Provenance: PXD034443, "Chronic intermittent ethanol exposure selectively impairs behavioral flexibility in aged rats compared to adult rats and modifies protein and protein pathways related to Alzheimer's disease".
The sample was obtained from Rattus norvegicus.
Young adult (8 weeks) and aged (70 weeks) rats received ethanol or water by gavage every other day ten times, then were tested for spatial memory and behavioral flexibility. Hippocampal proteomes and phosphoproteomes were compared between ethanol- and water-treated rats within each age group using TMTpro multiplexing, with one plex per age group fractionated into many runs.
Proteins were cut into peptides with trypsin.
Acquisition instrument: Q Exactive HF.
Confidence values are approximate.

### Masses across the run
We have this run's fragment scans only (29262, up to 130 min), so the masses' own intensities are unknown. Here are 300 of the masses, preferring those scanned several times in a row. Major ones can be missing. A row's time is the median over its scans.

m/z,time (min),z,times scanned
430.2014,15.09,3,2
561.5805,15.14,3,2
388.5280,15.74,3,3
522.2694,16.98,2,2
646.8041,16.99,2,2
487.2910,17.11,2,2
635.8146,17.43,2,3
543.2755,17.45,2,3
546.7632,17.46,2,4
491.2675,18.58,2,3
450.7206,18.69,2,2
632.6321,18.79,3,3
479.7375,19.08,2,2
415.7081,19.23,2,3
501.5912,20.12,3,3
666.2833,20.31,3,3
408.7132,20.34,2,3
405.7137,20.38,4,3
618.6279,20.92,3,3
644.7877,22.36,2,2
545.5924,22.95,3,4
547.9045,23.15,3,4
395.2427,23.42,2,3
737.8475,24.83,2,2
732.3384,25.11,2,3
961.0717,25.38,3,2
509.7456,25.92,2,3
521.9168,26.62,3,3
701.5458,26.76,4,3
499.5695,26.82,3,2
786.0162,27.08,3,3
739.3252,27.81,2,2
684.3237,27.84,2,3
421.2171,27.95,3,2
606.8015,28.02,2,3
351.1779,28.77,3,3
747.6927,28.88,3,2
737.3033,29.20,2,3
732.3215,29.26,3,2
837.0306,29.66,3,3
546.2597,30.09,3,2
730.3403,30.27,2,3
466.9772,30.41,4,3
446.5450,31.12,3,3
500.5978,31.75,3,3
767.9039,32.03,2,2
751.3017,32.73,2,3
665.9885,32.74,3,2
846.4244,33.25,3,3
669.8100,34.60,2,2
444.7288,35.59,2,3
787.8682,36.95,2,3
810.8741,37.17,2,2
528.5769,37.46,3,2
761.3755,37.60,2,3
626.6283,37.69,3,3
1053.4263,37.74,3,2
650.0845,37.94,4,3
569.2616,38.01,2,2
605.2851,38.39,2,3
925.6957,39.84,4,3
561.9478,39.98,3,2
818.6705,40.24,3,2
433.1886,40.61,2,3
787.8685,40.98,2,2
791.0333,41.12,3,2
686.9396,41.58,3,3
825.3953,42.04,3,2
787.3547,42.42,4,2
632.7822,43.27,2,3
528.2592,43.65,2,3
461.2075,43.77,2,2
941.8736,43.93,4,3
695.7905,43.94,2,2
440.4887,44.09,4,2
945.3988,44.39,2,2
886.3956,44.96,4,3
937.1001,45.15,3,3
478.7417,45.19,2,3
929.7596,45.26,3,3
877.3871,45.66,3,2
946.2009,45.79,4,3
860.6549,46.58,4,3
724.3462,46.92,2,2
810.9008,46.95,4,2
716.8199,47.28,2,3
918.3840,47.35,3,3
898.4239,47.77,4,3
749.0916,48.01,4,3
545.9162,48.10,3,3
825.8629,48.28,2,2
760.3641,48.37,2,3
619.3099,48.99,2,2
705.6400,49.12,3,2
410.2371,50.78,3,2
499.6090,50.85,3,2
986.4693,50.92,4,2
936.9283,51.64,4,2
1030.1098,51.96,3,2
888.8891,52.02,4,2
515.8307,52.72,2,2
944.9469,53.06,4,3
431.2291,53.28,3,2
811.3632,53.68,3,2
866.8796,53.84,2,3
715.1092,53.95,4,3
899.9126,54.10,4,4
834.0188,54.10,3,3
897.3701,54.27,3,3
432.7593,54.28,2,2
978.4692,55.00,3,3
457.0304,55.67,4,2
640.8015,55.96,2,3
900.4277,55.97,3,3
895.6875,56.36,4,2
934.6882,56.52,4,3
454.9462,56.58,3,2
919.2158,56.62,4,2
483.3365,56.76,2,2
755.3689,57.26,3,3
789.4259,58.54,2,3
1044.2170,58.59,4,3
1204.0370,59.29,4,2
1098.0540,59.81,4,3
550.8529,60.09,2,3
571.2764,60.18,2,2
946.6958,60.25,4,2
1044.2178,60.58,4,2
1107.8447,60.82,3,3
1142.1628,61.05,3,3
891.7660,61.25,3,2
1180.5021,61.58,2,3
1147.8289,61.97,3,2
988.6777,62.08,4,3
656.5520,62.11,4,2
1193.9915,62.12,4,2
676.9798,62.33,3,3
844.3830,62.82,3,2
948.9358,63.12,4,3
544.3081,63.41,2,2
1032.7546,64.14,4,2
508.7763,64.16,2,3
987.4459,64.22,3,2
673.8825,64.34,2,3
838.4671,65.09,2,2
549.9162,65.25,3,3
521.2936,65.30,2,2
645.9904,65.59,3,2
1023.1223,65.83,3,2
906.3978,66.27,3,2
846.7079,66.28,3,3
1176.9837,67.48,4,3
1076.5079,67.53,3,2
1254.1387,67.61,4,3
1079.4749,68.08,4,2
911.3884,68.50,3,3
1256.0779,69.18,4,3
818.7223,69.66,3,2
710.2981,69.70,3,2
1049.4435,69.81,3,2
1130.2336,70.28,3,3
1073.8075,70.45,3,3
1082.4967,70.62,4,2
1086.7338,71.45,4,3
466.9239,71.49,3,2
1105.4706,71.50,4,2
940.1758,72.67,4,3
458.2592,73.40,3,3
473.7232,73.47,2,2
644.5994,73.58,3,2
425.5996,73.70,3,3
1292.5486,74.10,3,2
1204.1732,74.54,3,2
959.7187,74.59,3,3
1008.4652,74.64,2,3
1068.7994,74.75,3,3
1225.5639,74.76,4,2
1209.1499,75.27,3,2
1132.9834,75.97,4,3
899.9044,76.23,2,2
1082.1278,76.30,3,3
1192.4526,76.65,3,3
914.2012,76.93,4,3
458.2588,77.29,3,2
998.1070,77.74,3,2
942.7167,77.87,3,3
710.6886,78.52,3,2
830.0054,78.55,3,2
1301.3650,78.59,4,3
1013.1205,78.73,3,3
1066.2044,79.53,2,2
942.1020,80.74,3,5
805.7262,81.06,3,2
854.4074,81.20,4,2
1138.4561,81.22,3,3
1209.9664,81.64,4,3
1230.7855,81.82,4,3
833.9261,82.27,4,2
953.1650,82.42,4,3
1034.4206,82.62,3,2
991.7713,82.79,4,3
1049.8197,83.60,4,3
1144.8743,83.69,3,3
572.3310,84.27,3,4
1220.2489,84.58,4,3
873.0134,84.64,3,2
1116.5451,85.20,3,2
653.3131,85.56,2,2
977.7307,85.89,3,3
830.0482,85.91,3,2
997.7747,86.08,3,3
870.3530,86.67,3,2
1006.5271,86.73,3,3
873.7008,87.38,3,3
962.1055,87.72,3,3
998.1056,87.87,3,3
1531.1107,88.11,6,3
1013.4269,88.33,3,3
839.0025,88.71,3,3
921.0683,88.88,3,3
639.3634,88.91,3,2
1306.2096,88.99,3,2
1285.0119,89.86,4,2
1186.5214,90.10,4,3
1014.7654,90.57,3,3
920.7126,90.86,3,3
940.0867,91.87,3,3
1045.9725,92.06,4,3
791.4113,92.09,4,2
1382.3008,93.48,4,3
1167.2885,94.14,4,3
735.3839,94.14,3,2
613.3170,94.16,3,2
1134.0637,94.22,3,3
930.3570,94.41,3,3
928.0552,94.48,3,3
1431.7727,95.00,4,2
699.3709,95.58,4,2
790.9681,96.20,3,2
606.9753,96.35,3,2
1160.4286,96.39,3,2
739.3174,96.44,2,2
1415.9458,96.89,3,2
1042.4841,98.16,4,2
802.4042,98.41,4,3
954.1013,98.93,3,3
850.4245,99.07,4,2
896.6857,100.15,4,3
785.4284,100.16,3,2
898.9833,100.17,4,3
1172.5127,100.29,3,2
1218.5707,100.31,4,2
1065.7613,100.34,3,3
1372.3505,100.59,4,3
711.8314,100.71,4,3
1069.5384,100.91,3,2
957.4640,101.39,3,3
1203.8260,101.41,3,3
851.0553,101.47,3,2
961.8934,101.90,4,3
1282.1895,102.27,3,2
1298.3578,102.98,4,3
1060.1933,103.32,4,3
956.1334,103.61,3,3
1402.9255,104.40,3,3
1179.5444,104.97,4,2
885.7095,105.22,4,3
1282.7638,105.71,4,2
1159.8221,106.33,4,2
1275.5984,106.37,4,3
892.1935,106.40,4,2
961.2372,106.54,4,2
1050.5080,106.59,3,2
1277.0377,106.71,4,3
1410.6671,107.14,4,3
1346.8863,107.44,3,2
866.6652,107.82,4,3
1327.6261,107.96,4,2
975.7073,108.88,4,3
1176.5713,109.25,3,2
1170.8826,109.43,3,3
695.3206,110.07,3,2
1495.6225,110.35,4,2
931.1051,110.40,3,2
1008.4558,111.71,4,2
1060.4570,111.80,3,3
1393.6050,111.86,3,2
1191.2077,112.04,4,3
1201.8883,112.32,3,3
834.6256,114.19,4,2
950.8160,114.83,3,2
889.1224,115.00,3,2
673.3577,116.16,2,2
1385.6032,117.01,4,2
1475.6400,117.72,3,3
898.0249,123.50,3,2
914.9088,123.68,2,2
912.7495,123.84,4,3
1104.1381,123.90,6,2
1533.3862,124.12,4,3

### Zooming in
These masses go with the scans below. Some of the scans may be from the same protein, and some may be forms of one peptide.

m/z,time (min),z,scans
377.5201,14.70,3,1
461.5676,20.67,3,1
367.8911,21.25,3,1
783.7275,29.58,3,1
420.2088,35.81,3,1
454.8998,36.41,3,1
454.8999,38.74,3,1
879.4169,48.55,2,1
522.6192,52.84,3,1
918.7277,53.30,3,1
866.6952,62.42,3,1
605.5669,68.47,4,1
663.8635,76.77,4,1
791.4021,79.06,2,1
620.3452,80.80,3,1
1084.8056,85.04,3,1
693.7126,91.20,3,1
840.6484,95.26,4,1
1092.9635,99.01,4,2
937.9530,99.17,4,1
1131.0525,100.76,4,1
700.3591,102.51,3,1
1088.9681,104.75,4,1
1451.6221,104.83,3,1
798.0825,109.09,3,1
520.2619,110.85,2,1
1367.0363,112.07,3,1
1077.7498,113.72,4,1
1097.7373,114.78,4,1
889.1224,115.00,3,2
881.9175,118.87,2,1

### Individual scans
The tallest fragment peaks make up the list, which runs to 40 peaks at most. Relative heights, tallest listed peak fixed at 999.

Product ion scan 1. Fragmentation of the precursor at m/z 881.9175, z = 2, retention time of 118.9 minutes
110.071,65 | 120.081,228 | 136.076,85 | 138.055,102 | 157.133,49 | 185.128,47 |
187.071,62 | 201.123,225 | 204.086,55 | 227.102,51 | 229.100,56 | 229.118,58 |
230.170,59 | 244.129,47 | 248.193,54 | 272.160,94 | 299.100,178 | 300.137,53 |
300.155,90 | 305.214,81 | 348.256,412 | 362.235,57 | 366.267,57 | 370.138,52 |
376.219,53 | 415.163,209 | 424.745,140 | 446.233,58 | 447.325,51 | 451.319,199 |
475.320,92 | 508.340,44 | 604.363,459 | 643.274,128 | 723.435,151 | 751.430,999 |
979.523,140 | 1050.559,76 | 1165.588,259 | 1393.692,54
Potential peptides:
  [+304.2071]-GIEFPMADLDALS[+79.9663] (confidence 99%)
Protein: Target of myb1 like 2 membrane trafficking protein (Tom1l2, A0A8I5ZP70)
Fragment annotation:
120.081: Imm-F
157.133: internal AL-CO
185.128: internal AL
187.071: internal AD
201.123: y2-H3PO4+
229.100: internal PM
229.118: internal DL
272.160: y3-H3PO4+
299.100: y2+
300.137: internal PMA
300.155: internal ADL
305.214: intact tag
362.235: b1+
370.138: y3+
415.163: internal PMAD
447.325: a2+
475.320: b2+
604.363: b3+
643.274: internal PMADLD
723.435: a4+
751.430: b4+
979.523: b6+
1050.559: b7+
1165.588: b8+
1393.692: b10+

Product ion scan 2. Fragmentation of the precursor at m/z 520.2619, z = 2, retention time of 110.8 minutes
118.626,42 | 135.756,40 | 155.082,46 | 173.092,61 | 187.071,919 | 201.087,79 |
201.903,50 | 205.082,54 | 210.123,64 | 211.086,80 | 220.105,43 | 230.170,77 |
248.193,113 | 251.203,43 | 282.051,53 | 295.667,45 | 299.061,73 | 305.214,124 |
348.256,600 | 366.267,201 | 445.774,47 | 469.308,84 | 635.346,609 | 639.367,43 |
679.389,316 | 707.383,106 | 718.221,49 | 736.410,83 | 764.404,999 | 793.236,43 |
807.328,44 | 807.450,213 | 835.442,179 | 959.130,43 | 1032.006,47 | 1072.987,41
Potential peptides: no confident match

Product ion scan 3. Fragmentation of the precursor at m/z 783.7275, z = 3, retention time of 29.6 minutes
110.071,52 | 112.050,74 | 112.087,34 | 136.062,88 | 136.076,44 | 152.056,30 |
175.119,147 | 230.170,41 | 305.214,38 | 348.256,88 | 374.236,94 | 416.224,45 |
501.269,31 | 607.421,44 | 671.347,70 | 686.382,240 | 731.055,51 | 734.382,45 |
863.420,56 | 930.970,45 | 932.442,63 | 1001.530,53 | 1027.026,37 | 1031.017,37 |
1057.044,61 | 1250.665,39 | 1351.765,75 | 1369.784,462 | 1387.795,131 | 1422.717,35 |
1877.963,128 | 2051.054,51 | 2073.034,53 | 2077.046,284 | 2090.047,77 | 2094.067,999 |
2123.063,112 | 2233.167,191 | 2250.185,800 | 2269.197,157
Potential peptides:
  [+304.2071]-S[+79.9663]PTTRGDAGEQEEK[+304.2071]R (confidence 90%)
Protein: SBF1/SBF2 domain-containing protein (6430548M08Rikl, A6IZL7)
Fragment annotation:
112.087: Imm-R-NH3
175.119: y1+
305.214: intact tag
501.269: b7-H3PO4++
607.421: y2+
930.970: y14-NH3++
1001.530: b7-H3PO4+
1250.665: y8+
1422.717: y10+
1877.963: y14+

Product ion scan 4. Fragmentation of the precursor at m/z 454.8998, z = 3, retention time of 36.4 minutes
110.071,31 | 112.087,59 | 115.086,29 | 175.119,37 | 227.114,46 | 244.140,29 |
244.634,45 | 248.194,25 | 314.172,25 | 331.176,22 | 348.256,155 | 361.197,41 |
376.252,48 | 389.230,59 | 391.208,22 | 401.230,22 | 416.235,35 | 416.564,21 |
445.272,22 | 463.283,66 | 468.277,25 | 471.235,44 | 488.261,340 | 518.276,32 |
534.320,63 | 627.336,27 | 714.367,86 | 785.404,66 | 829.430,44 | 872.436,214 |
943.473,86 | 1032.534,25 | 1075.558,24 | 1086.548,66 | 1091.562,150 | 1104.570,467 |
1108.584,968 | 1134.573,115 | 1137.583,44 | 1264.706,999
Potential peptides:
  [+304.2071]-ASASRPFS[+79.9663]R (confidence 99%)
Protein: bis(5'-adenosyl)-triphosphatase (Enpp4, A0ABK0LW61)
Fragment annotation:
112.087: Imm-R-NH3
175.119: y1+
244.140: y2-H3PO4+
244.634: y4-H3PO4++
348.256: a1+
376.252: b1+
389.230: b5++
391.208: y3-H3PO4+
445.272: b2-H2O+
463.283: b2+
488.261: y4-H3PO4+
534.320: b3+

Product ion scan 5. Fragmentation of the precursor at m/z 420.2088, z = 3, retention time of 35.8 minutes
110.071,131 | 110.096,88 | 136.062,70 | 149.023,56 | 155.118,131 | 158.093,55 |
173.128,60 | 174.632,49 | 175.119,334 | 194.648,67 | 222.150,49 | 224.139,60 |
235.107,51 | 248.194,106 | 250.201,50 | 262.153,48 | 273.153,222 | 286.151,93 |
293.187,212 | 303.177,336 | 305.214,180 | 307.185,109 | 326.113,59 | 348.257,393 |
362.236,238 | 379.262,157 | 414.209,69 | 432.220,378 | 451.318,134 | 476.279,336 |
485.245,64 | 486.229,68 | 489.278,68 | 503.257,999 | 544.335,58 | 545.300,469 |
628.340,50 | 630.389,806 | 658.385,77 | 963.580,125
Potential peptides:
  [+304.2071]-GNS[+79.9663]LAEQR (confidence 99%)
Protein: Target of myb1 like 2 membrane trafficking protein (Tom1l2, A0A8I5ZP70)
Fragment annotation:
158.093: y1-NH3+
175.119: y1+
286.151: y2-NH3+
303.177: y2+
305.214: intact tag
362.236: b1+
414.209: parent-H2O+++
432.220: y3+
476.279: b2+
485.245: y4-H2O+
486.229: y4-NH3+
503.257: y4+
545.300: b3-H3PO4+
658.385: b4-H3PO4+

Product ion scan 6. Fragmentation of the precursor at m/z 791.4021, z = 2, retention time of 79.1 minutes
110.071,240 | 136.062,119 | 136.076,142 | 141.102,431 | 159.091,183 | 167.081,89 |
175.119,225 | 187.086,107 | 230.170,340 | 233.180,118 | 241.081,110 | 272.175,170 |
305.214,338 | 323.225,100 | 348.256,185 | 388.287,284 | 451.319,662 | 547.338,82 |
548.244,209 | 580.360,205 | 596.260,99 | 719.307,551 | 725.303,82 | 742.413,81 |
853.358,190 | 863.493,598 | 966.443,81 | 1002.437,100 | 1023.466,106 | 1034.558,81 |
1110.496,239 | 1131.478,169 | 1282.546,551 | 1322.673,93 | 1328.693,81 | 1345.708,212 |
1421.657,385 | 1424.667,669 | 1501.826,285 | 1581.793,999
Potential peptides:
  [+304.2071]-Y[+79.9663]GNPWEK[+304.2071] (confidence 98%)
Protein: Glycogen phosphorylase, brain form (Pygb, P53534) (or a close relative)
Fragment annotation:
136.076: Imm-Y
159.091: Imm-W
305.214: intact tag
451.319: y1+
548.244: b1+
580.360: y2+
719.307: b3+
742.413: parent-H3PO4++
863.493: y4+
1002.437: b5+
1034.558: y6+
1131.478: b6+
1581.793: parent+

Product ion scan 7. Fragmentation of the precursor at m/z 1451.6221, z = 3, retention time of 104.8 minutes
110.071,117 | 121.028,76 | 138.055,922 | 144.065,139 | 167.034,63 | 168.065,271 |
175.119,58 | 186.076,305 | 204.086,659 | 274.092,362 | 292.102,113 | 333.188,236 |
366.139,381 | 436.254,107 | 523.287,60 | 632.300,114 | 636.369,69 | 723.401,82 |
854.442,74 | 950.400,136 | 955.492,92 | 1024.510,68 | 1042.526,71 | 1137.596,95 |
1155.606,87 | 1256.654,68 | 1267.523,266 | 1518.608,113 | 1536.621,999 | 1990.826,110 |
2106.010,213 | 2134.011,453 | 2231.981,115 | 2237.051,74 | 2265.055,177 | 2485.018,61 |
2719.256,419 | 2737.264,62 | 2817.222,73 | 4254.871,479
Potential peptides:
  [+304.2071]-MSLSMTSITSASEAS[+79.9663]PEHMPELDPGDSTEAC[+57.0215]SPSDTGR (confidence 60%)
  [+304.2071]-MSLSMTSITS[+79.9663]ASEASPEHMPELDPGDSTEAC[+57.0215]SPSDTGR (confidence 15%)
  [+304.2071]-MSLSMTSITSAS[+79.9663]EASPEHMPELDPGDSTEAC[+57.0215]SPSDTGR (confidence 15%)
Positional isomers that this scan does not fully resolve.
Protein: Amyloid-beta A4 precursor protein-binding family A member 2 (Apba2, O35431)
Fragment annotation (top candidate):
110.071: Imm-H
175.119: y1+
333.188: y3+
436.254: b1+
523.287: b2+
632.300: y6+
636.369: b3+
723.401: b4+
854.442: b5+
950.400: y9+
955.492: b6+
1024.510: b7-H2O+
1042.526: b7+
1137.596: b8-H2O+
1155.606: b8+
1256.654: b9+
1267.523: y12+
1518.608: y15-H2O+
1536.621: y15+
1990.826: y19+
2134.011: b18-H3PO4+
2231.981: b18+
2265.055: b19-H3PO4+
2485.018: y23+
2719.256: b23-H3PO4+
2817.222: b23+

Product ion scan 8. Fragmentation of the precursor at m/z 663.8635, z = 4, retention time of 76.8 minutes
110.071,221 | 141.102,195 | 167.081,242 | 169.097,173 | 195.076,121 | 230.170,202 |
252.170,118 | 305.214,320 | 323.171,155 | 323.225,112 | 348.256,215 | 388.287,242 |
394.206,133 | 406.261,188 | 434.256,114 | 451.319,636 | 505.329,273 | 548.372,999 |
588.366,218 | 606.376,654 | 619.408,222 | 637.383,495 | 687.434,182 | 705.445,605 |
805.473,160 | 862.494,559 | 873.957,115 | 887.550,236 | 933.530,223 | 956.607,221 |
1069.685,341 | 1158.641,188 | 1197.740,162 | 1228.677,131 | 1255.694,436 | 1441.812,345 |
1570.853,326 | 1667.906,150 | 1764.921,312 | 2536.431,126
Potential peptides:
  [+304.2071]-TVTVIS[+79.9663]PEDEQK[+304.2071]GEK[+304.2071] (confidence 99%)
Protein: SBF1/SBF2 domain-containing protein (6430548M08Rikl, A6IZL7)
Fragment annotation:
305.214: intact tag
406.261: b1+
451.319: y1+
505.329: b2+
588.366: b3-H2O+
606.376: b3+
637.383: y3+
687.434: b4-H2O+
705.445: b4+
887.550: b6-H3PO4+
1069.685: y4+
1197.740: y5+
1228.677: b9-H3PO4+
1441.812: y7+
1570.853: y8+
1667.906: y9+

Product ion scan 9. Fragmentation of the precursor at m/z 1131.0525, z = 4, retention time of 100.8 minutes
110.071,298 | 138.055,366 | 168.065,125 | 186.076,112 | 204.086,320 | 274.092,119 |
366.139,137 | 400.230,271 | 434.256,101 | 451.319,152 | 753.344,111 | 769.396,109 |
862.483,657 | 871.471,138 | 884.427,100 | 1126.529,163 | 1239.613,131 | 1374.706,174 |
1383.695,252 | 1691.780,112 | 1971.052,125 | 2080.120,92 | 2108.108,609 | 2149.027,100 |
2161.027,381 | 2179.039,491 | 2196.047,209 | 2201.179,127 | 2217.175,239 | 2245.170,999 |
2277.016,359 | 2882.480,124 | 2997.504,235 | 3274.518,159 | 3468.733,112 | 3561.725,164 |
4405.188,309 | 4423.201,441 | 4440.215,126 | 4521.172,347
Potential peptides:
  [+304.2071]-ELTVDPTAAGDVRPIMHHPPSQIDDLETQWGVGSS[+79.9663]PQR (confidence 70%)
  [+304.2071]-ELTVDPTAAGDVRPIMHHPPSQIDDLETQWGVGS[+79.9663]SPQR (confidence 15%)
Positional isomers that this scan does not fully resolve.
Protein: Kinesin-like protein (rCG_44775, A6I5I0)
Fragment annotation (top candidate):
110.071: Imm-H
400.230: y3+
434.256: b1+
769.396: y8-H3PO4+
862.483: b5+
1374.706: b11+
1971.052: b16+
2080.120: a17+
2108.108: b17+
2179.039: y20-H3PO4+
2217.175: a18+
2245.170: b18+
2277.016: y20+
2882.480: b24+
2997.504: b25+
3468.733: b29+
3561.725: y33-H3PO4+
4521.172: parent+

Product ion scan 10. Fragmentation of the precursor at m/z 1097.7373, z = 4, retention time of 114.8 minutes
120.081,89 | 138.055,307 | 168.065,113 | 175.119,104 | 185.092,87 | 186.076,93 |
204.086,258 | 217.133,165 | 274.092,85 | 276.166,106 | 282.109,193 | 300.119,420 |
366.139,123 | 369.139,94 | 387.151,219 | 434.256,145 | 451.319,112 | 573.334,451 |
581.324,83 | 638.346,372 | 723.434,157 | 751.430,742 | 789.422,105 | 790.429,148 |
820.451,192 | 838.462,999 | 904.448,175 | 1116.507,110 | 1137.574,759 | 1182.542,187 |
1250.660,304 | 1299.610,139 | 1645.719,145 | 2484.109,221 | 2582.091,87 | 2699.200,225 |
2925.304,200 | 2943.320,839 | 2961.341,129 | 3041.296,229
Potential peptides:
  [+304.2071]-EFGISPSDIPFSQGSGSRPDLS[+79.9663]PSYDYDDFS[+79.9663]PSITR (confidence 40%)
  [+304.2071]-EFGISPSDIPFS[+79.9663]QGSGSRPDLSPSYDYDDFS[+79.9663]PSITR (confidence 15%)
  [+304.2071]-EFGISPSDIPFSQGSGS[+79.9663]RPDLSPSYDYDDFS[+79.9663]PSITR (confidence 10%)
  [+304.2071]-EFGISPSDIPFSQGS[+79.9663]GSRPDLSPSYDYDDFS[+79.9663]PSITR (confidence 10%)
Positional isomers that this scan does not fully resolve.
Protein: Kinesin-like protein (rCG_44775, A6I5I0), if the peptide is right
Fragment annotation (top candidate):
120.081: Imm-F
175.119: y1+
185.092: internal SP
276.166: y2+
282.109: internal PSD-H2O
300.119: internal PSD
387.151: internal SPSD
434.256: b1+
573.334: y5+
581.324: b2+
638.346: b3+
723.434: a4+
751.430: b4+
789.422: y7-H3PO4+
820.451: b5-H2O+
838.462: b5+
904.448: y8-H3PO4+
1137.574: b8+
1182.542: y10-H3PO4+
1250.660: b9+

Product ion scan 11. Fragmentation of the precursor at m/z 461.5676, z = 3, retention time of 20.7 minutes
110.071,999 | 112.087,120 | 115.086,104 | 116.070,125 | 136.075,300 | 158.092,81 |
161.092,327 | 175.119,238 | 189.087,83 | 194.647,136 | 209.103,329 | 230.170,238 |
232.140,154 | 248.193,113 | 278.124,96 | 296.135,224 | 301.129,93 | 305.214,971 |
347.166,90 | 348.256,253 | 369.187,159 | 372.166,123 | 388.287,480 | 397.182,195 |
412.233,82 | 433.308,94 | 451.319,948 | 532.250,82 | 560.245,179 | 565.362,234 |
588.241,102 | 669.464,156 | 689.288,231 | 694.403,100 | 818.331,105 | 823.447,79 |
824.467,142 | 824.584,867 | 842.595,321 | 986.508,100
Potential peptides:
  TSAHYEENK[+304.2071] (confidence 99%)
Protein: Cytoplasmic FMR1-interacting protein (Cyfip2, A0A0G2JT63)
Fragment annotation:
110.071: Imm-H
136.075: Imm-Y
161.092: a2+
189.087: b2+
209.103: internal AH
278.124: internal SAH-H2O
296.135: internal SAH
301.129: internal HY
305.214: intact tag
369.187: a4+
372.166: internal AHY
397.182: b4+
433.308: y1-H2O+
451.319: y1+
532.250: a5+
560.245: b5+
565.362: y2+
689.288: b6+
694.403: y3+
818.331: b7+
823.447: y4+
986.508: y5+

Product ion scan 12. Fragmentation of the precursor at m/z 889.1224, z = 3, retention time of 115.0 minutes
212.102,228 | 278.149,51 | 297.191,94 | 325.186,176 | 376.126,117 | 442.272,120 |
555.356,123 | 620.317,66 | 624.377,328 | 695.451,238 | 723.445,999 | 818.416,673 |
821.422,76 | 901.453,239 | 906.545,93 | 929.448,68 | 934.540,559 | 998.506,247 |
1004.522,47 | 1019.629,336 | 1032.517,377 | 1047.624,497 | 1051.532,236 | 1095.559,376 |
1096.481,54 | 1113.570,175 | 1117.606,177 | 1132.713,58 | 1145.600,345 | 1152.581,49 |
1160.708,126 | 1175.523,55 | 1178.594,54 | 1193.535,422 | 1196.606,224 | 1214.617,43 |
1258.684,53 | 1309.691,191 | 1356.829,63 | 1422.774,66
Potential peptides:
  [+304.2071]-HLS[+79.9663]VPNIIITPPT[+79.9663]PTGMGLSR (confidence 98%)
Protein: Similar to human chromosome 16 open reading frame 74 (C19h16orf74, A0ABK0LN97)
Fragment annotation:
212.102: internal PN
325.186: internal PNI
376.126: internal PPT[+79.9663]
442.272: b1+
555.356: b2+
620.317: y6+
624.377: b3-H3PO4+
723.445: b4-H3PO4+
818.416: y8+
821.422: b4+
901.453: y9-H3PO4+
934.540: b6-H3PO4+
998.506: y10-H3PO4+
1004.522: a6+
1032.517: b6+
1047.624: b7-H3PO4+
1095.559: y11-H3PO4+
1096.481: y10+
1117.606: a7+
1145.600: b7+
1160.708: b8-H3PO4+
1175.523: y11-H2O+
1193.535: y11+
1196.606: y12-H3PO4+
1258.684: b8+
1309.691: y13-H3PO4+
1422.774: y14-H3PO4+

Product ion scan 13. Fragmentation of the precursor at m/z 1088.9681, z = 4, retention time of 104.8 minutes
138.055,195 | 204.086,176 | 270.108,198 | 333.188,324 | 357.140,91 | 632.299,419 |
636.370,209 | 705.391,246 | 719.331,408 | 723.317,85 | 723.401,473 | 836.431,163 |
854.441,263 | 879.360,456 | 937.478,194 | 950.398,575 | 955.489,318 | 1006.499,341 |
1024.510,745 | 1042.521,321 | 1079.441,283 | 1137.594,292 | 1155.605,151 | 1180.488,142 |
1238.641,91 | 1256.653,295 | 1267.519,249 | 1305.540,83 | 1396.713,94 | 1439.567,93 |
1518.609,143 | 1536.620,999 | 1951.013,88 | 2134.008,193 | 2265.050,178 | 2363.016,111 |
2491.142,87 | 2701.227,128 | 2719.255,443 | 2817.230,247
Potential peptides:
  [+304.2071]-MSLSMTSITSASEAS[+79.9663]PEHMPELDPGDSTEAC[+57.0215]SPSDTGR (confidence 65%)
  [+304.2071]-MSLSMTSITS[+79.9663]ASEASPEHMPELDPGDSTEAC[+57.0215]SPSDTGR (confidence 20%)
  [+304.2071]-MSLSMTSITSAS[+79.9663]EASPEHMPELDPGDSTEAC[+57.0215]SPSDTGR (confidence 10%)
Positional isomers that this scan does not fully resolve.
Protein: Amyloid-beta A4 precursor protein-binding family A member 2 (Apba2, O35431)
Fragment annotation (top candidate):
270.108: internal DPG
333.188: y3+
357.140: internal PGDS
632.299: y6+
636.370: b3+
705.391: b4-H2O+
719.331: y7+
723.401: b4+
836.431: b5-H2O+
854.441: b5+
879.360: y8+
937.478: b6-H2O+
950.398: y9+
955.489: b6+
1024.510: b7-H2O+
1042.521: b7+
1079.441: y10+
1137.594: b8-H2O+
1155.605: b8+
1180.488: y11+
1238.641: b9-H2O+
1256.653: b9+
1267.519: y12+
1396.713: b11-H2O+
1439.567: y14+
1518.609: y15-H2O+
1536.620: y15+
2134.008: b18-H3PO4+
2265.050: b19-H3PO4+
2363.016: b19+
2491.142: b21-H3PO4+
2719.255: b23-H3PO4+
2817.230: b23+

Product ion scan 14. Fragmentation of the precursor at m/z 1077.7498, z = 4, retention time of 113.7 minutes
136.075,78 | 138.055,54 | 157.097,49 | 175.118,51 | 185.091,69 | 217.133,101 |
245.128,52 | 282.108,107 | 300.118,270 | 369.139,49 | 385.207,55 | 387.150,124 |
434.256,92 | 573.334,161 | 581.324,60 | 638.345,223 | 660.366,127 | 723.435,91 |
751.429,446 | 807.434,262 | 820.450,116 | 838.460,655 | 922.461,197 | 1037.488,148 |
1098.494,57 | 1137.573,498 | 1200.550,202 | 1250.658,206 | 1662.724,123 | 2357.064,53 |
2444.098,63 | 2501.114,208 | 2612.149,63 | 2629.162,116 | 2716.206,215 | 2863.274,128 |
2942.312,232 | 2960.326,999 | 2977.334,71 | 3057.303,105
Potential peptides:
  [+304.2071]-EFGISPSDIPFSQGSGSRPDLS[+79.9663]PSYDYDDFSPSITR (confidence 65%)
  [+304.2071]-EFGISPSDIPFSQGSGS[+79.9663]RPDLSPSYDYDDFSPSITR (confidence 20%)
  [+304.2071]-EFGISPSDIPFSQGS[+79.9663]GSRPDLSPSYDYDDFSPSITR (confidence 10%)
Positional isomers that this scan does not fully resolve.
Protein: Kinesin-like protein (rCG_44775, A6I5I0)
Fragment annotation (top candidate):
136.075: Imm-Y
157.097: internal SP-CO
175.118: y1+
185.091: internal SP
217.133: internal PF-CO
245.128: internal PF
282.108: internal PSD-H2O
300.118: internal PSD
385.207: internal ISPS
387.150: internal SPSD
434.256: b1+
573.334: y5+
581.324: b2+
638.345: b3+
660.366: y6+
723.435: a4+
751.429: b4+
807.434: y7+
820.450: b5-H2O+
838.460: b5+
922.461: y8+
1037.488: y9+
1137.573: b8+
1200.550: y10+
1250.658: b9+
1662.724: y14+
2357.064: y21-H3PO4+
2444.098: y22-H3PO4+
2501.114: y23-H3PO4+
2629.162: y24-H3PO4+
2716.206: y25-H3PO4+
2863.274: y26-H3PO4+
2960.326: y27-H3PO4+

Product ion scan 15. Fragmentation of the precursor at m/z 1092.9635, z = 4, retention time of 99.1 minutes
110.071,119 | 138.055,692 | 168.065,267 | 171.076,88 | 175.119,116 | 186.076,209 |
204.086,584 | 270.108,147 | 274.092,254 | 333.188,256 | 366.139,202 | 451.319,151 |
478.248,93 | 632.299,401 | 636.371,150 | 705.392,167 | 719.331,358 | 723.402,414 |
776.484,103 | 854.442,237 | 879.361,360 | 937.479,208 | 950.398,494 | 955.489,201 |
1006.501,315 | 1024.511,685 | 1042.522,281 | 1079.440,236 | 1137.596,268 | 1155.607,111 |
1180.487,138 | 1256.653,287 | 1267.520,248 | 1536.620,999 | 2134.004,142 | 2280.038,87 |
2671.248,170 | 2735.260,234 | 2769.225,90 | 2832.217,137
Potential peptides:
  [+304.2071]-MSLSMTSITSASEAS[+79.9663]PEHM[+15.9949]PELDPGDSTEAC[+57.0215]SPSDTGR (confidence 60%)
  [+304.2071]-MSLSMTSITS[+79.9663]ASEASPEHM[+15.9949]PELDPGDSTEAC[+57.0215]SPSDTGR (confidence 15%)
  [+304.2071]-MSLSMTSITSAS[+79.9663]EASPEHM[+15.9949]PELDPGDSTEAC[+57.0215]SPSDTGR (confidence 15%)
Positional isomers that this scan does not fully resolve.
Protein: Amyloid-beta A4 precursor protein-binding family A member 2 (Apba2, O35431)
Fragment annotation (top candidate):
110.071: Imm-H
175.119: y1+
270.108: internal DPG
333.188: y3+
632.299: y6+
636.371: b3+
705.392: b4-H2O+
719.331: y7+
723.402: b4+
854.442: b5+
879.361: y8+
937.479: b6-H2O+
950.398: y9+
955.489: b6+
1024.511: b7-H2O+
1042.522: b7+
1079.440: y10+
1137.596: b8-H2O+
1155.607: b8+
1180.487: y11+
1256.653: b9+
1267.520: y12+
1536.620: y15+
2134.004: b18-H3PO4+
2735.260: b23-H3PO4+
2769.225: b23-CH4SO+

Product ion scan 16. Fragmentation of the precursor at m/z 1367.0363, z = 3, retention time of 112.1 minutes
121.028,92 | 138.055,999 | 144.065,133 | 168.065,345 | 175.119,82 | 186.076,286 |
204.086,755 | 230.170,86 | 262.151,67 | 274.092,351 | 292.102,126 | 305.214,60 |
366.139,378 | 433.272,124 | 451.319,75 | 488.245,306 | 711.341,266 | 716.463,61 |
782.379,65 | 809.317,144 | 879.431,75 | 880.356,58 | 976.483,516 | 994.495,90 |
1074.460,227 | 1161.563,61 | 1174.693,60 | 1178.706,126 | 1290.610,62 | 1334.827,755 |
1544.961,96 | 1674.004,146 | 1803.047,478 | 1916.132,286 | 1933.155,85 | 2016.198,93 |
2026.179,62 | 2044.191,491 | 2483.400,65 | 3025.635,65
Potential peptides:
  [+304.2071]-QLGLAK[+304.2071]DPLEEIQPLNDLDEGQPPAPGS[+79.9663]PESR (confidence 99%)
Protein: non-specific serine/threonine protein kinase (Mast3, A0A8I6A5R8)
Fragment annotation:
175.119: y1+
262.151: y2+
305.214: intact tag
433.272: b1+
488.245: y4+
711.341: y7-H3PO4+
716.463: b4+
782.379: y8-H3PO4+
809.317: y7+
879.431: y9-H3PO4+
880.356: y8+
976.483: y10-H3PO4+
1074.460: y10+
1161.563: y12-H3PO4+
1290.610: y13-H3PO4+
1334.827: b7+
1544.961: b9+
1674.004: b10+
1803.047: b11+
1916.132: b12+
2016.198: a13+
2026.179: b13-H2O+
2044.191: b13+
2483.400: b17+
3025.635: b22+

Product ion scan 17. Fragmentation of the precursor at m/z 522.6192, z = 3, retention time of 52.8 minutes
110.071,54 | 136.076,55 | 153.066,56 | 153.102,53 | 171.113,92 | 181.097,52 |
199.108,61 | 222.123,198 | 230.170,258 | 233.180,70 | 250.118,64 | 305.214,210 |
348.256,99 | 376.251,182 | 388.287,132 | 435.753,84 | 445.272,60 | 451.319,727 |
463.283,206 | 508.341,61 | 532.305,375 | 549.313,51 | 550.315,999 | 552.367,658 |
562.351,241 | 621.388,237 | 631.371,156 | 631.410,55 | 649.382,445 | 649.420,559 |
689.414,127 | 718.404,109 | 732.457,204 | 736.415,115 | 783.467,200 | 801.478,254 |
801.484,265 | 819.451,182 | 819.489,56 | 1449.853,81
Potential peptides:
  [+304.2071]-ASSVST[+79.9663]PTK[+304.2071] (confidence 98%)
Protein: Cyclin-dependent kinase 13 (Cdk13, A0A8I6AEX0)
Fragment annotation:
171.113: internal PT-CO
181.097: internal PT-H2O
199.108: internal PT
305.214: intact tag
348.256: a1+
376.251: b1+
445.272: b2-H2O+
451.319: y1+
463.283: b2+
532.305: b3-H2O+
550.315: b3+
552.367: y2+
621.388: a4+
631.371: b4-H2O+
631.410: y3-H2O+
649.382: b4+
649.420: y3+
718.404: b5-H2O+
732.457: y4-H3PO4+
736.415: b5+
819.451: b6-H3PO4+
819.489: y5-H3PO4+

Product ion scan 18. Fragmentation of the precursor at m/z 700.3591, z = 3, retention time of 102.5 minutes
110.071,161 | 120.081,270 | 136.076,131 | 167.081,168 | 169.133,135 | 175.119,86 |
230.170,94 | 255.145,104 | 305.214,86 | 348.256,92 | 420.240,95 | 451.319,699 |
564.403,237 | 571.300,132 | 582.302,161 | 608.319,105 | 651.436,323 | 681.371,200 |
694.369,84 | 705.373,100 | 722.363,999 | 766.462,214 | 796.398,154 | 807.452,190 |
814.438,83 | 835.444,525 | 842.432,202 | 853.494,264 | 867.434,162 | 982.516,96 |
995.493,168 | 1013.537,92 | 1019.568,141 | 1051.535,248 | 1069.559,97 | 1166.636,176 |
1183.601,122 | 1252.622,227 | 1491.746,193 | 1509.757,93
Potential peptides:
  [+304.2071]-DSTNIFS[+79.9663]PSDSLK[+304.2071] (confidence 95%)
  [+304.2071]-DSTNIFSPS[+79.9663]DSLK[+304.2071] (confidence 5%)
Positional isomers that this scan does not fully resolve.
Protein: Ataxin-10 (Atxn10, Q9ER24)
Fragment annotation (top candidate):
120.081: Imm-F
305.214: intact tag
420.240: b1+
451.319: y1+
564.403: y2+
608.319: b3+
651.436: y3+
694.369: a4+
722.363: b4+
766.462: y4+
807.452: a5+
835.444: b5+
853.494: y5+
982.516: b6+
1019.568: y7-H3PO4+
1051.535: b7-H3PO4+
1166.636: y8-H3PO4+
1491.746: y10+

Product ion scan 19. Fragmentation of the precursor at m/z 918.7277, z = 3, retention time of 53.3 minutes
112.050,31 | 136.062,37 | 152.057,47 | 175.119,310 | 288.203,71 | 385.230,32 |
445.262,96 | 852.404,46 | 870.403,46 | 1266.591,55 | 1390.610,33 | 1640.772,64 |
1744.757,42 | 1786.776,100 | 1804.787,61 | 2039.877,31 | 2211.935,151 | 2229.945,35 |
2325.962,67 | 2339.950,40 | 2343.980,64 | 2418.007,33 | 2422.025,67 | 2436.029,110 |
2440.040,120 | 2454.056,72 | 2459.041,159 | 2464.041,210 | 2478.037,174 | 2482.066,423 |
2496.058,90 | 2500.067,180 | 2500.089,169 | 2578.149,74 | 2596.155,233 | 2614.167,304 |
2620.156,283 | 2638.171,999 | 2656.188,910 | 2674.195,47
Potential peptides:
  [+304.2071]-S[+79.9663]FSEDREEGWEQSGEGDGGRR (confidence 70%)
  [+304.2071]-SFS[+79.9663]EDREEGWEQSGEGDGGRR (confidence 20%)
Positional isomers that this scan does not fully resolve.
Protein: non-specific serine/threonine protein kinase (Mast3, A0A8I6A5R8)
Fragment annotation (top candidate):
175.119: y1+
445.262: y4+
852.404: b5-H3PO4+
1266.591: b8-H3PO4+
1390.610: y13+
1786.776: y16-H2O+
1804.787: y16+
2039.877: b15-H3PO4+
2211.935: b17-H3PO4+
2325.962: b19-H3PO4+
2482.066: b20-H3PO4+

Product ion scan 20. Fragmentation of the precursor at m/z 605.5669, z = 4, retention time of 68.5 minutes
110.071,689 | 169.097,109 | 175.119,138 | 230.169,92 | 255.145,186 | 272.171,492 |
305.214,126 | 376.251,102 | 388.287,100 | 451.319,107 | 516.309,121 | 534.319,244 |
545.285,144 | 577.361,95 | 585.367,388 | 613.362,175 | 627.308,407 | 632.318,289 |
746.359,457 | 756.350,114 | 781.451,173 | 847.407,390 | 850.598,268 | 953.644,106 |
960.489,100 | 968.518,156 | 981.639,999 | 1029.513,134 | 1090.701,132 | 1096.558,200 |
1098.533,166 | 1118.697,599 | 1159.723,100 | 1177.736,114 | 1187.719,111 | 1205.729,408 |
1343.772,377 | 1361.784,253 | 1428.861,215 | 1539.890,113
Potential peptides:
  [+304.2071]-K[+304.2071]LMHSSS[+79.9663]LTNSC[+57.0215]IPR (confidence 85%)
  [+304.2071]-K[+304.2071]LMHSS[+79.9663]SLTNSC[+57.0215]IPR (confidence 10%)
Positional isomers that this scan does not fully resolve.
Protein: 3',5'-cyclic-AMP phosphodiesterase 4D (Pde4d, P14270)
Fragment annotation (top candidate):
110.071: Imm-H
175.119: y1+
255.145: y2-NH3+
272.171: y2+
305.214: intact tag
545.285: y4+
632.318: y5+
746.359: y6+
847.407: y7+
850.598: b2+
953.644: a3+
960.489: y8+
981.639: b3+
1029.513: y9-H3PO4+
1090.701: a4+
1118.697: b4+
1177.736: a5+
1187.719: b5-H2O+
1205.729: b5+
1361.784: b7-H3PO4+

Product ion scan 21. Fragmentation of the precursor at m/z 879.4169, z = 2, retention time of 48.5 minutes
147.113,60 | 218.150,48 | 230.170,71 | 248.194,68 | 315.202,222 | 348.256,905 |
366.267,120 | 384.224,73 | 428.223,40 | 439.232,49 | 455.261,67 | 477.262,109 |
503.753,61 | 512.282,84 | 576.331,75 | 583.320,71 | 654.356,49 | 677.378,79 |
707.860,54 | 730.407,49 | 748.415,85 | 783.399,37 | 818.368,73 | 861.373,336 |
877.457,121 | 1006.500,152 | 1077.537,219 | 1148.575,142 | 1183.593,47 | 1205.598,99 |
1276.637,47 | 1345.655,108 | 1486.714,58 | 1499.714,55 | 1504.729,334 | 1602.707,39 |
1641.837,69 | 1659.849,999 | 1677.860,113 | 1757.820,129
Potential peptides: unknown

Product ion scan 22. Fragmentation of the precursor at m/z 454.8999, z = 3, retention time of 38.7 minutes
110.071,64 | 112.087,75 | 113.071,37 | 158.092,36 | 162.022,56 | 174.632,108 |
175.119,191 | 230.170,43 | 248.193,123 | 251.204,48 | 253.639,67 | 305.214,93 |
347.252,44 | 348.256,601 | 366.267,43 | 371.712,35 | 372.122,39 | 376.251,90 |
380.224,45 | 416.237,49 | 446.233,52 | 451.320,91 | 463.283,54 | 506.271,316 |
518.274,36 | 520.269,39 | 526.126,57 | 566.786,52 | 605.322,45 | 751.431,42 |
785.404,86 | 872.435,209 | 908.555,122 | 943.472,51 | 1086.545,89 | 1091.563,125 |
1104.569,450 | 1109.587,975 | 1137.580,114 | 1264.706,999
Same precursor as scan 4, but 2 min later. A modification may sit on another residue here, which would move the fragments between the two sites. The peaks in common include scan 4's b1+, b2+ and y1+.
Potential peptides:
  [+304.2071]-ASAS[+79.9663]RPFSR (confidence 95%)
Protein: bis(5'-adenosyl)-triphosphatase (Enpp4, A0ABK0LW61)
Fragment annotation:
112.087: Imm-R-NH3
158.092: y1-NH3+
175.119: y1+
253.639: y4++
305.214: intact tag
348.256: a1+
376.251: b1+
380.224: b5-H3PO4++
463.283: b2+
506.271: y4+

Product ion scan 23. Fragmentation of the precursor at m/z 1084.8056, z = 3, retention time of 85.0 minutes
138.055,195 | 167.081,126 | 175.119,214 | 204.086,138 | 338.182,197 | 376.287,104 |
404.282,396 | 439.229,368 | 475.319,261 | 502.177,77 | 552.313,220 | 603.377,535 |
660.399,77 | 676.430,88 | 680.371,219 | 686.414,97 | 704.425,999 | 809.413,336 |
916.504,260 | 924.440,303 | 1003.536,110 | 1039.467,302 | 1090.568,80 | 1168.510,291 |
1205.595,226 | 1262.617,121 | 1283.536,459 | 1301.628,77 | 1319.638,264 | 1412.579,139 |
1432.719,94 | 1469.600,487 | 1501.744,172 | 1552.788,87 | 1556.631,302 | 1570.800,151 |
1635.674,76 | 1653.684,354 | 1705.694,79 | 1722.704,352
Potential peptides:
  [+304.2071]-VAQTPDSSDGGLS[+79.9663]PSGEDEDDEQLTYR (confidence 99%)
Protein: F-box protein 10 (Fbxo10, A0ABK0LMG6)
Fragment annotation:
175.119: y1+
338.182: y2+
376.287: a1+
404.282: b1+
439.229: y3+
475.319: b2+
502.177: internal PDSSD
552.313: y4+
603.377: b3+
676.430: a4+
680.371: y5+
686.414: b4-H2O+
704.425: b4+
809.413: y6+
916.504: b6+
924.440: y7+
1003.536: b7+
1039.467: y8+
1090.568: b8+
1168.510: y9+
1205.595: b9+
1262.617: b10+
1283.536: y10+
1301.628: b11-H2O+
1319.638: b11+
1412.579: y11+
1432.719: b12+
1469.600: y12+
1501.744: b13-H3PO4+
1556.631: y13+
1635.674: y14-H2O+
1653.684: y14+
1722.704: y15-H3PO4+

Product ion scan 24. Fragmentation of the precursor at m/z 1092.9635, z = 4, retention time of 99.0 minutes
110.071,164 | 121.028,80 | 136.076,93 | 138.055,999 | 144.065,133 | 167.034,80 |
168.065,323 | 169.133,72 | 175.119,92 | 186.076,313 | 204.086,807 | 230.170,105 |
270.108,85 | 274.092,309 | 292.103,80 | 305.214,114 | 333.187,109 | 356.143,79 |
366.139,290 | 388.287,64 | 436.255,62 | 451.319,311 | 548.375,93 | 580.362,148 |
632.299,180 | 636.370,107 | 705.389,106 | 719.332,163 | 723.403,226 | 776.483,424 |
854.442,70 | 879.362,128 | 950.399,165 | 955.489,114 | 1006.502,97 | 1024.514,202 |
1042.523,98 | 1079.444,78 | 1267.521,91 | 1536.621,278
Potential peptides:
  [+304.2071]-MSLSMTSITSASEAS[+79.9663]PEHM[+15.9949]PELDPGDSTEAC[+57.0215]SPSDTGR (confidence 55%)
  [+304.2071]-MSLSMTSITS[+79.9663]ASEASPEHM[+15.9949]PELDPGDSTEAC[+57.0215]SPSDTGR (confidence 15%)
  [+304.2071]-MSLSMTSITSAS[+79.9663]EASPEHM[+15.9949]PELDPGDSTEAC[+57.0215]SPSDTGR (confidence 15%)
  [+304.2071]-MSLSMTSIT[+79.9663]SASEASPEHM[+15.9949]PELDPGDSTEAC[+57.0215]SPSDTGR (confidence 5%)
Positional isomers that this scan does not fully resolve.
Protein: Amyloid-beta A4 precursor protein-binding family A member 2 (Apba2, O35431)
Fragment annotation (top candidate):
110.071: Imm-H
175.119: y1+
270.108: internal DPG
305.214: intact tag
333.187: y3+
436.255: b1+
632.299: y6+
636.370: b3+
705.389: b4-H2O+
719.332: y7+
723.403: b4+
854.442: b5+
879.362: y8+
950.399: y9+
955.489: b6+
1024.514: b7-H2O+
1042.523: b7+
1079.444: y10+
1267.521: y12+
1536.621: y15+

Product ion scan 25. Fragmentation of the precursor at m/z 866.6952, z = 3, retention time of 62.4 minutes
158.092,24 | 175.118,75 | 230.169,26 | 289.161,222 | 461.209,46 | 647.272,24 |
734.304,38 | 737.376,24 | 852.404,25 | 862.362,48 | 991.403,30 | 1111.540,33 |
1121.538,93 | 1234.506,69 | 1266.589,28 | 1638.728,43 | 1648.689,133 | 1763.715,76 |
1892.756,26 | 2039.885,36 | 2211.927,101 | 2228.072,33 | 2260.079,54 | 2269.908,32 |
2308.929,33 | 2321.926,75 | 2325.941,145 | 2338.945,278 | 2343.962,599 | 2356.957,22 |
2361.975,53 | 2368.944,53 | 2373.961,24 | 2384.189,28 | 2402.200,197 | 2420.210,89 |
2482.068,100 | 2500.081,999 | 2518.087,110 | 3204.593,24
Potential peptides:
  [+304.2071]-S[+79.9663]FSEDREEGWEQSGEGDGGR (confidence 75%)
  [+304.2071]-SFS[+79.9663]EDREEGWEQSGEGDGGR (confidence 25%)
Positional isomers that this scan does not fully resolve.
Protein: non-specific serine/threonine protein kinase (Mast3, A0A8I6A5R8)
Fragment annotation (top candidate):
158.092: y1-NH3+
175.118: y1+
289.161: y3+
461.209: y5+
647.272: y7+
734.304: y8+
737.376: b4-H3PO4+
852.404: b5-H3PO4+
862.362: y9+
991.403: y10+
1234.506: y12+
1266.589: b8-H3PO4+
1638.728: b11-H3PO4+
1648.689: y15+
1763.715: y16+
1892.756: y17+
2039.885: b15-H3PO4+
2211.927: b17-H3PO4+

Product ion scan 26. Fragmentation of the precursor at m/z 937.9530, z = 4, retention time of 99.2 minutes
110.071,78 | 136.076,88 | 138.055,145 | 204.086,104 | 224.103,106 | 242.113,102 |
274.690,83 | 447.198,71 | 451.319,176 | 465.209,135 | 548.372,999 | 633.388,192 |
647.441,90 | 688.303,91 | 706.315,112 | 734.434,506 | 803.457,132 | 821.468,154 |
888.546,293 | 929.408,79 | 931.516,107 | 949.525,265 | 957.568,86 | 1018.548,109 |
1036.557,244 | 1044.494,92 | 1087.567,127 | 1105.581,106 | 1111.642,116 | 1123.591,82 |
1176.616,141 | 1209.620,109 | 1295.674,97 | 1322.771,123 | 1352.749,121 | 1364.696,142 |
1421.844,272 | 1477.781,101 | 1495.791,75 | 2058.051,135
Potential peptides:
  [+304.2071]-TNLTSQSSATSLPGS[+79.9663]PGSPGSPGSPGS[+79.9663]PGSVPK[+304.2071] (confidence 30%)
  [+304.2071]-TNLTSQSSATSLPGSPGS[+79.9663]PGSPGSPGS[+79.9663]PGSVPK[+304.2071] (confidence 30%)
  [+304.2071]-TNLTSQSSATSLPGSPGSPGS[+79.9663]PGSPGS[+79.9663]PGSVPK[+304.2071] (confidence 20%)
Positional isomers that this scan does not fully resolve.
Protein: SMEK homolog 1 (Ppp4r3a, A0A8I6AS21)
Fragment annotation (top candidate):
224.103: internal PGS-H2O
242.113: internal PGS
274.690: y2++
451.319: y1+
548.372: y2+
633.388: b3+
647.441: y3+
734.434: b4+
803.457: b5-H2O+
821.468: b5+
888.546: y6+
931.516: b6-H2O+
949.525: b6+
957.568: y7-H3PO4+
1018.548: b7-H2O+
1036.557: b7+
1105.581: b8-H2O+
1111.642: y9-H3PO4+
1123.591: b8+
1176.616: b9-H2O+
1209.620: y9+
1295.674: b10+
1352.749: y12-H3PO4+
1364.696: b11-H2O+
1477.781: b12-H2O+
1495.791: b12+

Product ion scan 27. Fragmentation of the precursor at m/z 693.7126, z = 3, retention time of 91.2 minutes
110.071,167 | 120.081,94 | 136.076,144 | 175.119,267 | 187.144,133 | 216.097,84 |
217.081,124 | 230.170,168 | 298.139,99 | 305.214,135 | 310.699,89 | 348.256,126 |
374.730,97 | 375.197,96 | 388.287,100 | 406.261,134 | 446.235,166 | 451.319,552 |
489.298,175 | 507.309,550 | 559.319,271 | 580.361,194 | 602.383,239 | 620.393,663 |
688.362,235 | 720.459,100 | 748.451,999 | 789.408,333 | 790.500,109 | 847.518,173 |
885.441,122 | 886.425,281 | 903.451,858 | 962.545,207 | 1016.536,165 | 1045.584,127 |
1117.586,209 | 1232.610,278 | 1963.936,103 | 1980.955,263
Potential peptides:
  [+304.2071]-TTLQVDTLNTELAAER (confidence 99%)
Protein: Myosin-10 (Myh10, Q9JLT0)
Fragment annotation:
175.119: y1+
216.097: internal NT
217.081: internal DT
305.214: intact tag
375.197: y3+
406.261: b1+
446.235: y4+
489.298: b2-H2O+
507.309: b2+
559.319: y5+
602.383: b3-H2O+
620.393: b3+
688.362: y6+
720.459: a4+
748.451: b4+
789.408: y7+
847.518: b5+
885.441: y8-H2O+
886.425: y8-NH3+
903.451: y8+
962.545: b6+
1016.536: y9+
1045.584: b7-H2O+
1117.586: y10+
1232.610: y11+

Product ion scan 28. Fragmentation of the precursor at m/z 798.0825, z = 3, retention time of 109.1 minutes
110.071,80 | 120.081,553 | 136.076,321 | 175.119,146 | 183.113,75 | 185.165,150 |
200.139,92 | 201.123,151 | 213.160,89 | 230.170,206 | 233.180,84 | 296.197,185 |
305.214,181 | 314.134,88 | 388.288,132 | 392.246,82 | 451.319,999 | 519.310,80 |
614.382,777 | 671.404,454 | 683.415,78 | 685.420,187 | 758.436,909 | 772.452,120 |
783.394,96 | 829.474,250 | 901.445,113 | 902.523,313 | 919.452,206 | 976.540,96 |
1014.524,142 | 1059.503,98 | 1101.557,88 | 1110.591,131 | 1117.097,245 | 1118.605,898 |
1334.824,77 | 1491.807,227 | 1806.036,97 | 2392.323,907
Potential peptides:
  IVGLDQVTGMTETAFGSAYK[+304.2071] (confidence 90%)
Protein: Myosin-10 (Myh10, Q9JLT0)
Fragment annotation:
120.081: Imm-F
136.076: Imm-Y
185.165: a2+
213.160: b2+
305.214: intact tag
451.319: y1+
614.382: y2+
685.420: y3+
772.452: y4+
829.474: y5+
976.540: y6+
1014.524: b10+

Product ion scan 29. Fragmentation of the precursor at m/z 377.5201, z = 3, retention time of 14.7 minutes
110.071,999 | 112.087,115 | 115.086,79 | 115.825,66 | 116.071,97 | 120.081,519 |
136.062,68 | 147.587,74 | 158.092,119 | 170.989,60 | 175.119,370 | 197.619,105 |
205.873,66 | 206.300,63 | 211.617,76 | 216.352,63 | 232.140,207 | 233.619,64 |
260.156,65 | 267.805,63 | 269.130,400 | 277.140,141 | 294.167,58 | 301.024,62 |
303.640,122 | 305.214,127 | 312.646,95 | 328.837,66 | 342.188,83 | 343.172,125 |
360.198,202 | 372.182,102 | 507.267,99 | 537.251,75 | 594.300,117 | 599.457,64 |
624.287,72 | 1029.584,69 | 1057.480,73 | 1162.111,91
Potential peptides:
  HRQDSFQGR (confidence 99%)
Protein: Phosphatase and actin regulator (Phactr3, A0A8I6G2L2)
Fragment annotation:
110.071: Imm-H
112.087: Imm-R-NH3
120.081: Imm-F
147.587: b2++
158.092: y1-NH3+
175.119: y1+
211.617: b3++
232.140: y2+
269.130: b4++
277.140: b2-NH3+
294.167: b2+
303.640: b5-H2O++
312.646: b5++
342.188: y3-H2O+
343.172: y3-NH3+
360.198: y3+
507.267: y4+
537.251: b4+
594.300: y5+
624.287: b5+

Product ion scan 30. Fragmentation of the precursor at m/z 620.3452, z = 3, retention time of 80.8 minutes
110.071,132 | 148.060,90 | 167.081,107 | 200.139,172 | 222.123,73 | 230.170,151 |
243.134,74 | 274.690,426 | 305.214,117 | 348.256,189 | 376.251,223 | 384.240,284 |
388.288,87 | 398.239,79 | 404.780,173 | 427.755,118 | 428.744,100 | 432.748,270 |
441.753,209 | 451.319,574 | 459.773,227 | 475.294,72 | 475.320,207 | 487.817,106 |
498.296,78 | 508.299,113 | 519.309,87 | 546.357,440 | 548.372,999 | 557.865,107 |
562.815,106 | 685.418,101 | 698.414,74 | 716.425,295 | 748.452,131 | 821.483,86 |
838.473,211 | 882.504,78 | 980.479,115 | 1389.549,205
Potential peptides:
  [+304.2071]-AVATS[+79.9663]PSLEAPK[+304.2071] (confidence 90%)
  [+304.2071]-AVAT[+79.9663]SPSLEAPK[+304.2071] (confidence 5%)
Positional isomers that this scan does not fully resolve.
Protein: G protein regulated inducer of neurite outgrowth 2 (Gprin2, D3ZH78)
Fragment annotation (top candidate):
243.134: internal LE
274.690: y2++
305.214: intact tag
348.256: a1+
376.251: b1+
451.319: y1+
475.320: b2+
546.357: b3+
548.372: y2+
716.425: b5-H3PO4+
748.452: y4+
980.479: b7-H2O+

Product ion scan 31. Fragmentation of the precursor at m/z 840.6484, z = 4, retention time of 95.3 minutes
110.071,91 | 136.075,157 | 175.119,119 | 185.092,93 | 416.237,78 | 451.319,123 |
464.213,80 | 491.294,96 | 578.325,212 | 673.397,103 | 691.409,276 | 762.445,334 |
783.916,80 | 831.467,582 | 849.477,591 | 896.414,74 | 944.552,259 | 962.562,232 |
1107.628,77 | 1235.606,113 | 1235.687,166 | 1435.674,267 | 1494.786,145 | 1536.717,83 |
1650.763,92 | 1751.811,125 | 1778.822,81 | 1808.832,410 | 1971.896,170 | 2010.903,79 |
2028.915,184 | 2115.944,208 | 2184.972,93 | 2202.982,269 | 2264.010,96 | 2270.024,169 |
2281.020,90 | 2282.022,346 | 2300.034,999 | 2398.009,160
Potential peptides:
  [+304.2071]-WSLASLPSSGYGTNTPS[+79.9663]STVSSSSSSRER (confidence 15%)
  [+304.2071]-WSLASLPSSGYGTNTPSSTVSSSSSS[+79.9663]RER (confidence 15%)
  [+304.2071]-WSLASLPSSGYGTNTPSSTVSSSSS[+79.9663]SRER (confidence 10%)
  [+304.2071]-WSLASLPSSGYGTNTPSS[+79.9663]TVSSSSSSRER (confidence 10%)
Positional isomers that this scan does not fully resolve.
Protein: non-specific serine/threonine protein kinase (Mast3, A0A8I6A5R8), if the peptide is right
Fragment annotation (top candidate):
136.075: Imm-Y
175.119: y1+
185.092: internal PS
491.294: b1+
578.325: b2+
673.397: b3-H2O+
691.409: b3+
762.445: b4+
831.467: b5-H2O+
849.477: b5+
944.552: b6-H2O+
962.562: b6+
1435.674: y14-H3PO4+
1536.717: y15-H3PO4+
1650.763: y16-H3PO4+
1751.811: y17-H3PO4+
1808.832: y18-H3PO4+
1971.896: y19-H3PO4+
2028.915: y20-H3PO4+
2115.944: y21-H3PO4+
2202.982: y22-H3PO4+
2300.034: y23-H3PO4+
2398.009: y23+

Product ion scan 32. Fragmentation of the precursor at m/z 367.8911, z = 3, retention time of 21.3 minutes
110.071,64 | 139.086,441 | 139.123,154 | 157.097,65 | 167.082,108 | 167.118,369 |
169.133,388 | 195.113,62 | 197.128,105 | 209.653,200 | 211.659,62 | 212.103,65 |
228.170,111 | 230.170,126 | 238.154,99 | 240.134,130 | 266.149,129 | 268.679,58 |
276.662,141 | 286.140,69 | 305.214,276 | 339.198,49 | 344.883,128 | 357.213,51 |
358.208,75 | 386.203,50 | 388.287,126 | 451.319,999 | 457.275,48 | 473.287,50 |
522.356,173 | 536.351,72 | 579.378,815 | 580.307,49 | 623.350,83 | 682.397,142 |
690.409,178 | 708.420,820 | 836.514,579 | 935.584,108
Potential peptides:
  [+42.0106]-VSHLTAK[+304.2071] (confidence 45%)
Protein: Fatty acid binding protein 9 (Fabp9, A0A8L2UIS1), if the peptide is right
Fragment annotation:
110.071: Imm-H
240.134: b4++
305.214: intact tag
451.319: y1+
522.356: y2+
580.307: b5+

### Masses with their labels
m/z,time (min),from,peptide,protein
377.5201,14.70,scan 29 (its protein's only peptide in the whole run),HRQDSFQGR,Phactr3 (rests on one peptide)
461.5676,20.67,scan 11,TSAHYEENK[+304.2071],Cyfip2
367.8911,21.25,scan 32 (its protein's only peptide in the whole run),[+42.0106]-VSHLTAK[+304.2071] (only a guess),"Fabp9, if the peptide is right (rests on one peptide)"
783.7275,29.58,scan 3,[+304.2071]-S[+79.9663]PTTRGDAGEQEEK[+304.2071]R,SBF1/SBF2 domain-containing protein (A6IZL7)
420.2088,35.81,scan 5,[+304.2071]-GNS[+79.9663]LAEQR,Tom1l2
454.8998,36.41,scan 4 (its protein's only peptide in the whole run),[+304.2071]-ASASRPFS[+79.9663]R,Enpp4 (rests on one peptide)
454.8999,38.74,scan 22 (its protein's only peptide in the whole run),[+304.2071]-ASAS[+79.9663]RPFSR,Enpp4 (rests on one peptide)
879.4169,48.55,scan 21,not assigned,-
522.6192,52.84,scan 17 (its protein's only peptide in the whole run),[+304.2071]-ASSVST[+79.9663]PTK[+304.2071],Cdk13 (rests on one peptide)
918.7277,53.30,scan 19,[+304.2071]-S[+79.9663]FSEDREEGWEQSGEGDGGRR (site uncertain),Mast3
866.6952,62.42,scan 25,[+304.2071]-S[+79.9663]FSEDREEGWEQSGEGDGGR (site uncertain),Mast3
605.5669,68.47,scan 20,[+304.2071]-K[+304.2071]LMHSSS[+79.9663]LTNSC[+57.0215]IPR (site uncertain),Pde4d
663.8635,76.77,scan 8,[+304.2071]-TVTVIS[+79.9663]PEDEQK[+304.2071]GEK[+304.2071],SBF1/SBF2 domain-containing protein (A6IZL7)
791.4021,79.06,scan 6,[+304.2071]-Y[+79.9663]GNPWEK[+304.2071],Pygb (or a close relative)
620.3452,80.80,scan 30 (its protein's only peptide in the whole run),[+304.2071]-AVATS[+79.9663]PSLEAPK[+304.2071] (site uncertain),Gprin2 (rests on one peptide)
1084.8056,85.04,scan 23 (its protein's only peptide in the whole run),[+304.2071]-VAQTPDSSDGGLS[+79.9663]PSGEDEDDEQLTYR,Fbxo10 (rests on one peptide)
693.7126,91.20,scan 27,[+304.2071]-TTLQVDTLNTELAAER,Myh10
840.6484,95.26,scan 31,[+304.2071]-WSLASLPSSGYGTNTPS[+79.9663]STVSSSSSSRER (only a guess),"Mast3, if the peptide is right"
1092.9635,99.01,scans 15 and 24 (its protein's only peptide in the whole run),[+304.2071]-MSLSMTSITSASEAS[+79.9663]PEHM[+15.9949]PELDPGDSTEAC[+57.0215]SPSDTGR (site uncertain),Apba2 (rests on one peptide)
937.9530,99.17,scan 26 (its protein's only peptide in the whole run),[+304.2071]-TNLTSQSSATSLPGS[+79.9663]PGSPGSPGSPGS[+79.9663]PGSVPK[+304.2071] (site uncertain),Ppp4r3a (rests on one peptide)
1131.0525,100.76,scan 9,[+304.2071]-ELTVDPTAAGDVRPIMHHPPSQIDDLETQWGVGSS[+79.9663]PQR (site uncertain),Kinesin-like protein (A6I5I0)
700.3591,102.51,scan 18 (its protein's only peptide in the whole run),[+304.2071]-DSTNIFS[+79.9663]PSDSLK[+304.2071] (site uncertain),Atxn10 (rests on one peptide)
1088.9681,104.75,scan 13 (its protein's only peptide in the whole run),[+304.2071]-MSLSMTSITSASEAS[+79.9663]PEHMPELDPGDSTEAC[+57.0215]SPSDTGR (site uncertain),Apba2 (rests on one peptide)
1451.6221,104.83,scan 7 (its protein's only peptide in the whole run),[+304.2071]-MSLSMTSITSASEAS[+79.9663]PEHMPELDPGDSTEAC[+57.0215]SPSDTGR (site uncertain),Apba2 (rests on one peptide)
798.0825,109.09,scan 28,IVGLDQVTGMTETAFGSAYK[+304.2071],Myh10
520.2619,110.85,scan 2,not assigned,-
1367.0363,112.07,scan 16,[+304.2071]-QLGLAK[+304.2071]DPLEEIQPLNDLDEGQPPAPGS[+79.9663]PESR,Mast3
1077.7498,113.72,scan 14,[+304.2071]-EFGISPSDIPFSQGSGSRPDLS[+79.9663]PSYDYDDFSPSITR (site uncertain),Kinesin-like protein (A6I5I0)
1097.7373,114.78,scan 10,[+304.2071]-EFGISPSDIPFSQGSGSRPDLS[+79.9663]PSYDYDDFS[+79.9663]PSITR (only a guess),"Kinesin-like protein (A6I5I0), if the peptide is right"
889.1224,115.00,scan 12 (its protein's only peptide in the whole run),[+304.2071]-HLS[+79.9663]VPNIIITPPT[+79.9663]PTGMGLSR,C19h16orf74 (rests on one peptide)
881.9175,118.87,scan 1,[+304.2071]-GIEFPMADLDALS[+79.9663],Tom1l2

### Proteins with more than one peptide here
- Scans 1 and 5: 2 peptides of Target of myb1 like 2 membrane trafficking protein (Tom1l2, A0A8I5ZP70). These scans cover residues 148-160 and 392-399 of its 528 residues.
- Scans 3 and 8: 2 peptides of SBF1/SBF2 domain-containing protein (6430548M08Rikl, A6IZL7). These scans cover residues 270-284 and 319-333 of its 407 residues.
- Scans 9 and 14: 2 peptides of Kinesin-like protein (rCG_44775, A6I5I0). These scans cover residues 551-586 and 589-626 of its 743 residues. Scan 10 may belong here too.
- Scans 16, 19 and 25: 3 peptides of non-specific serine/threonine protein kinase (Mast3, A0A8I6A5R8). These scans cover residues 352-383 and 757-777 of its 1330 residues. Scan 31 may belong here too.
- Scans 27 and 28: 2 peptides of Myosin-10 (Myh10, Q9JLT0). These scans cover residues 625-644 and 1762-1777 of its 1976 residues.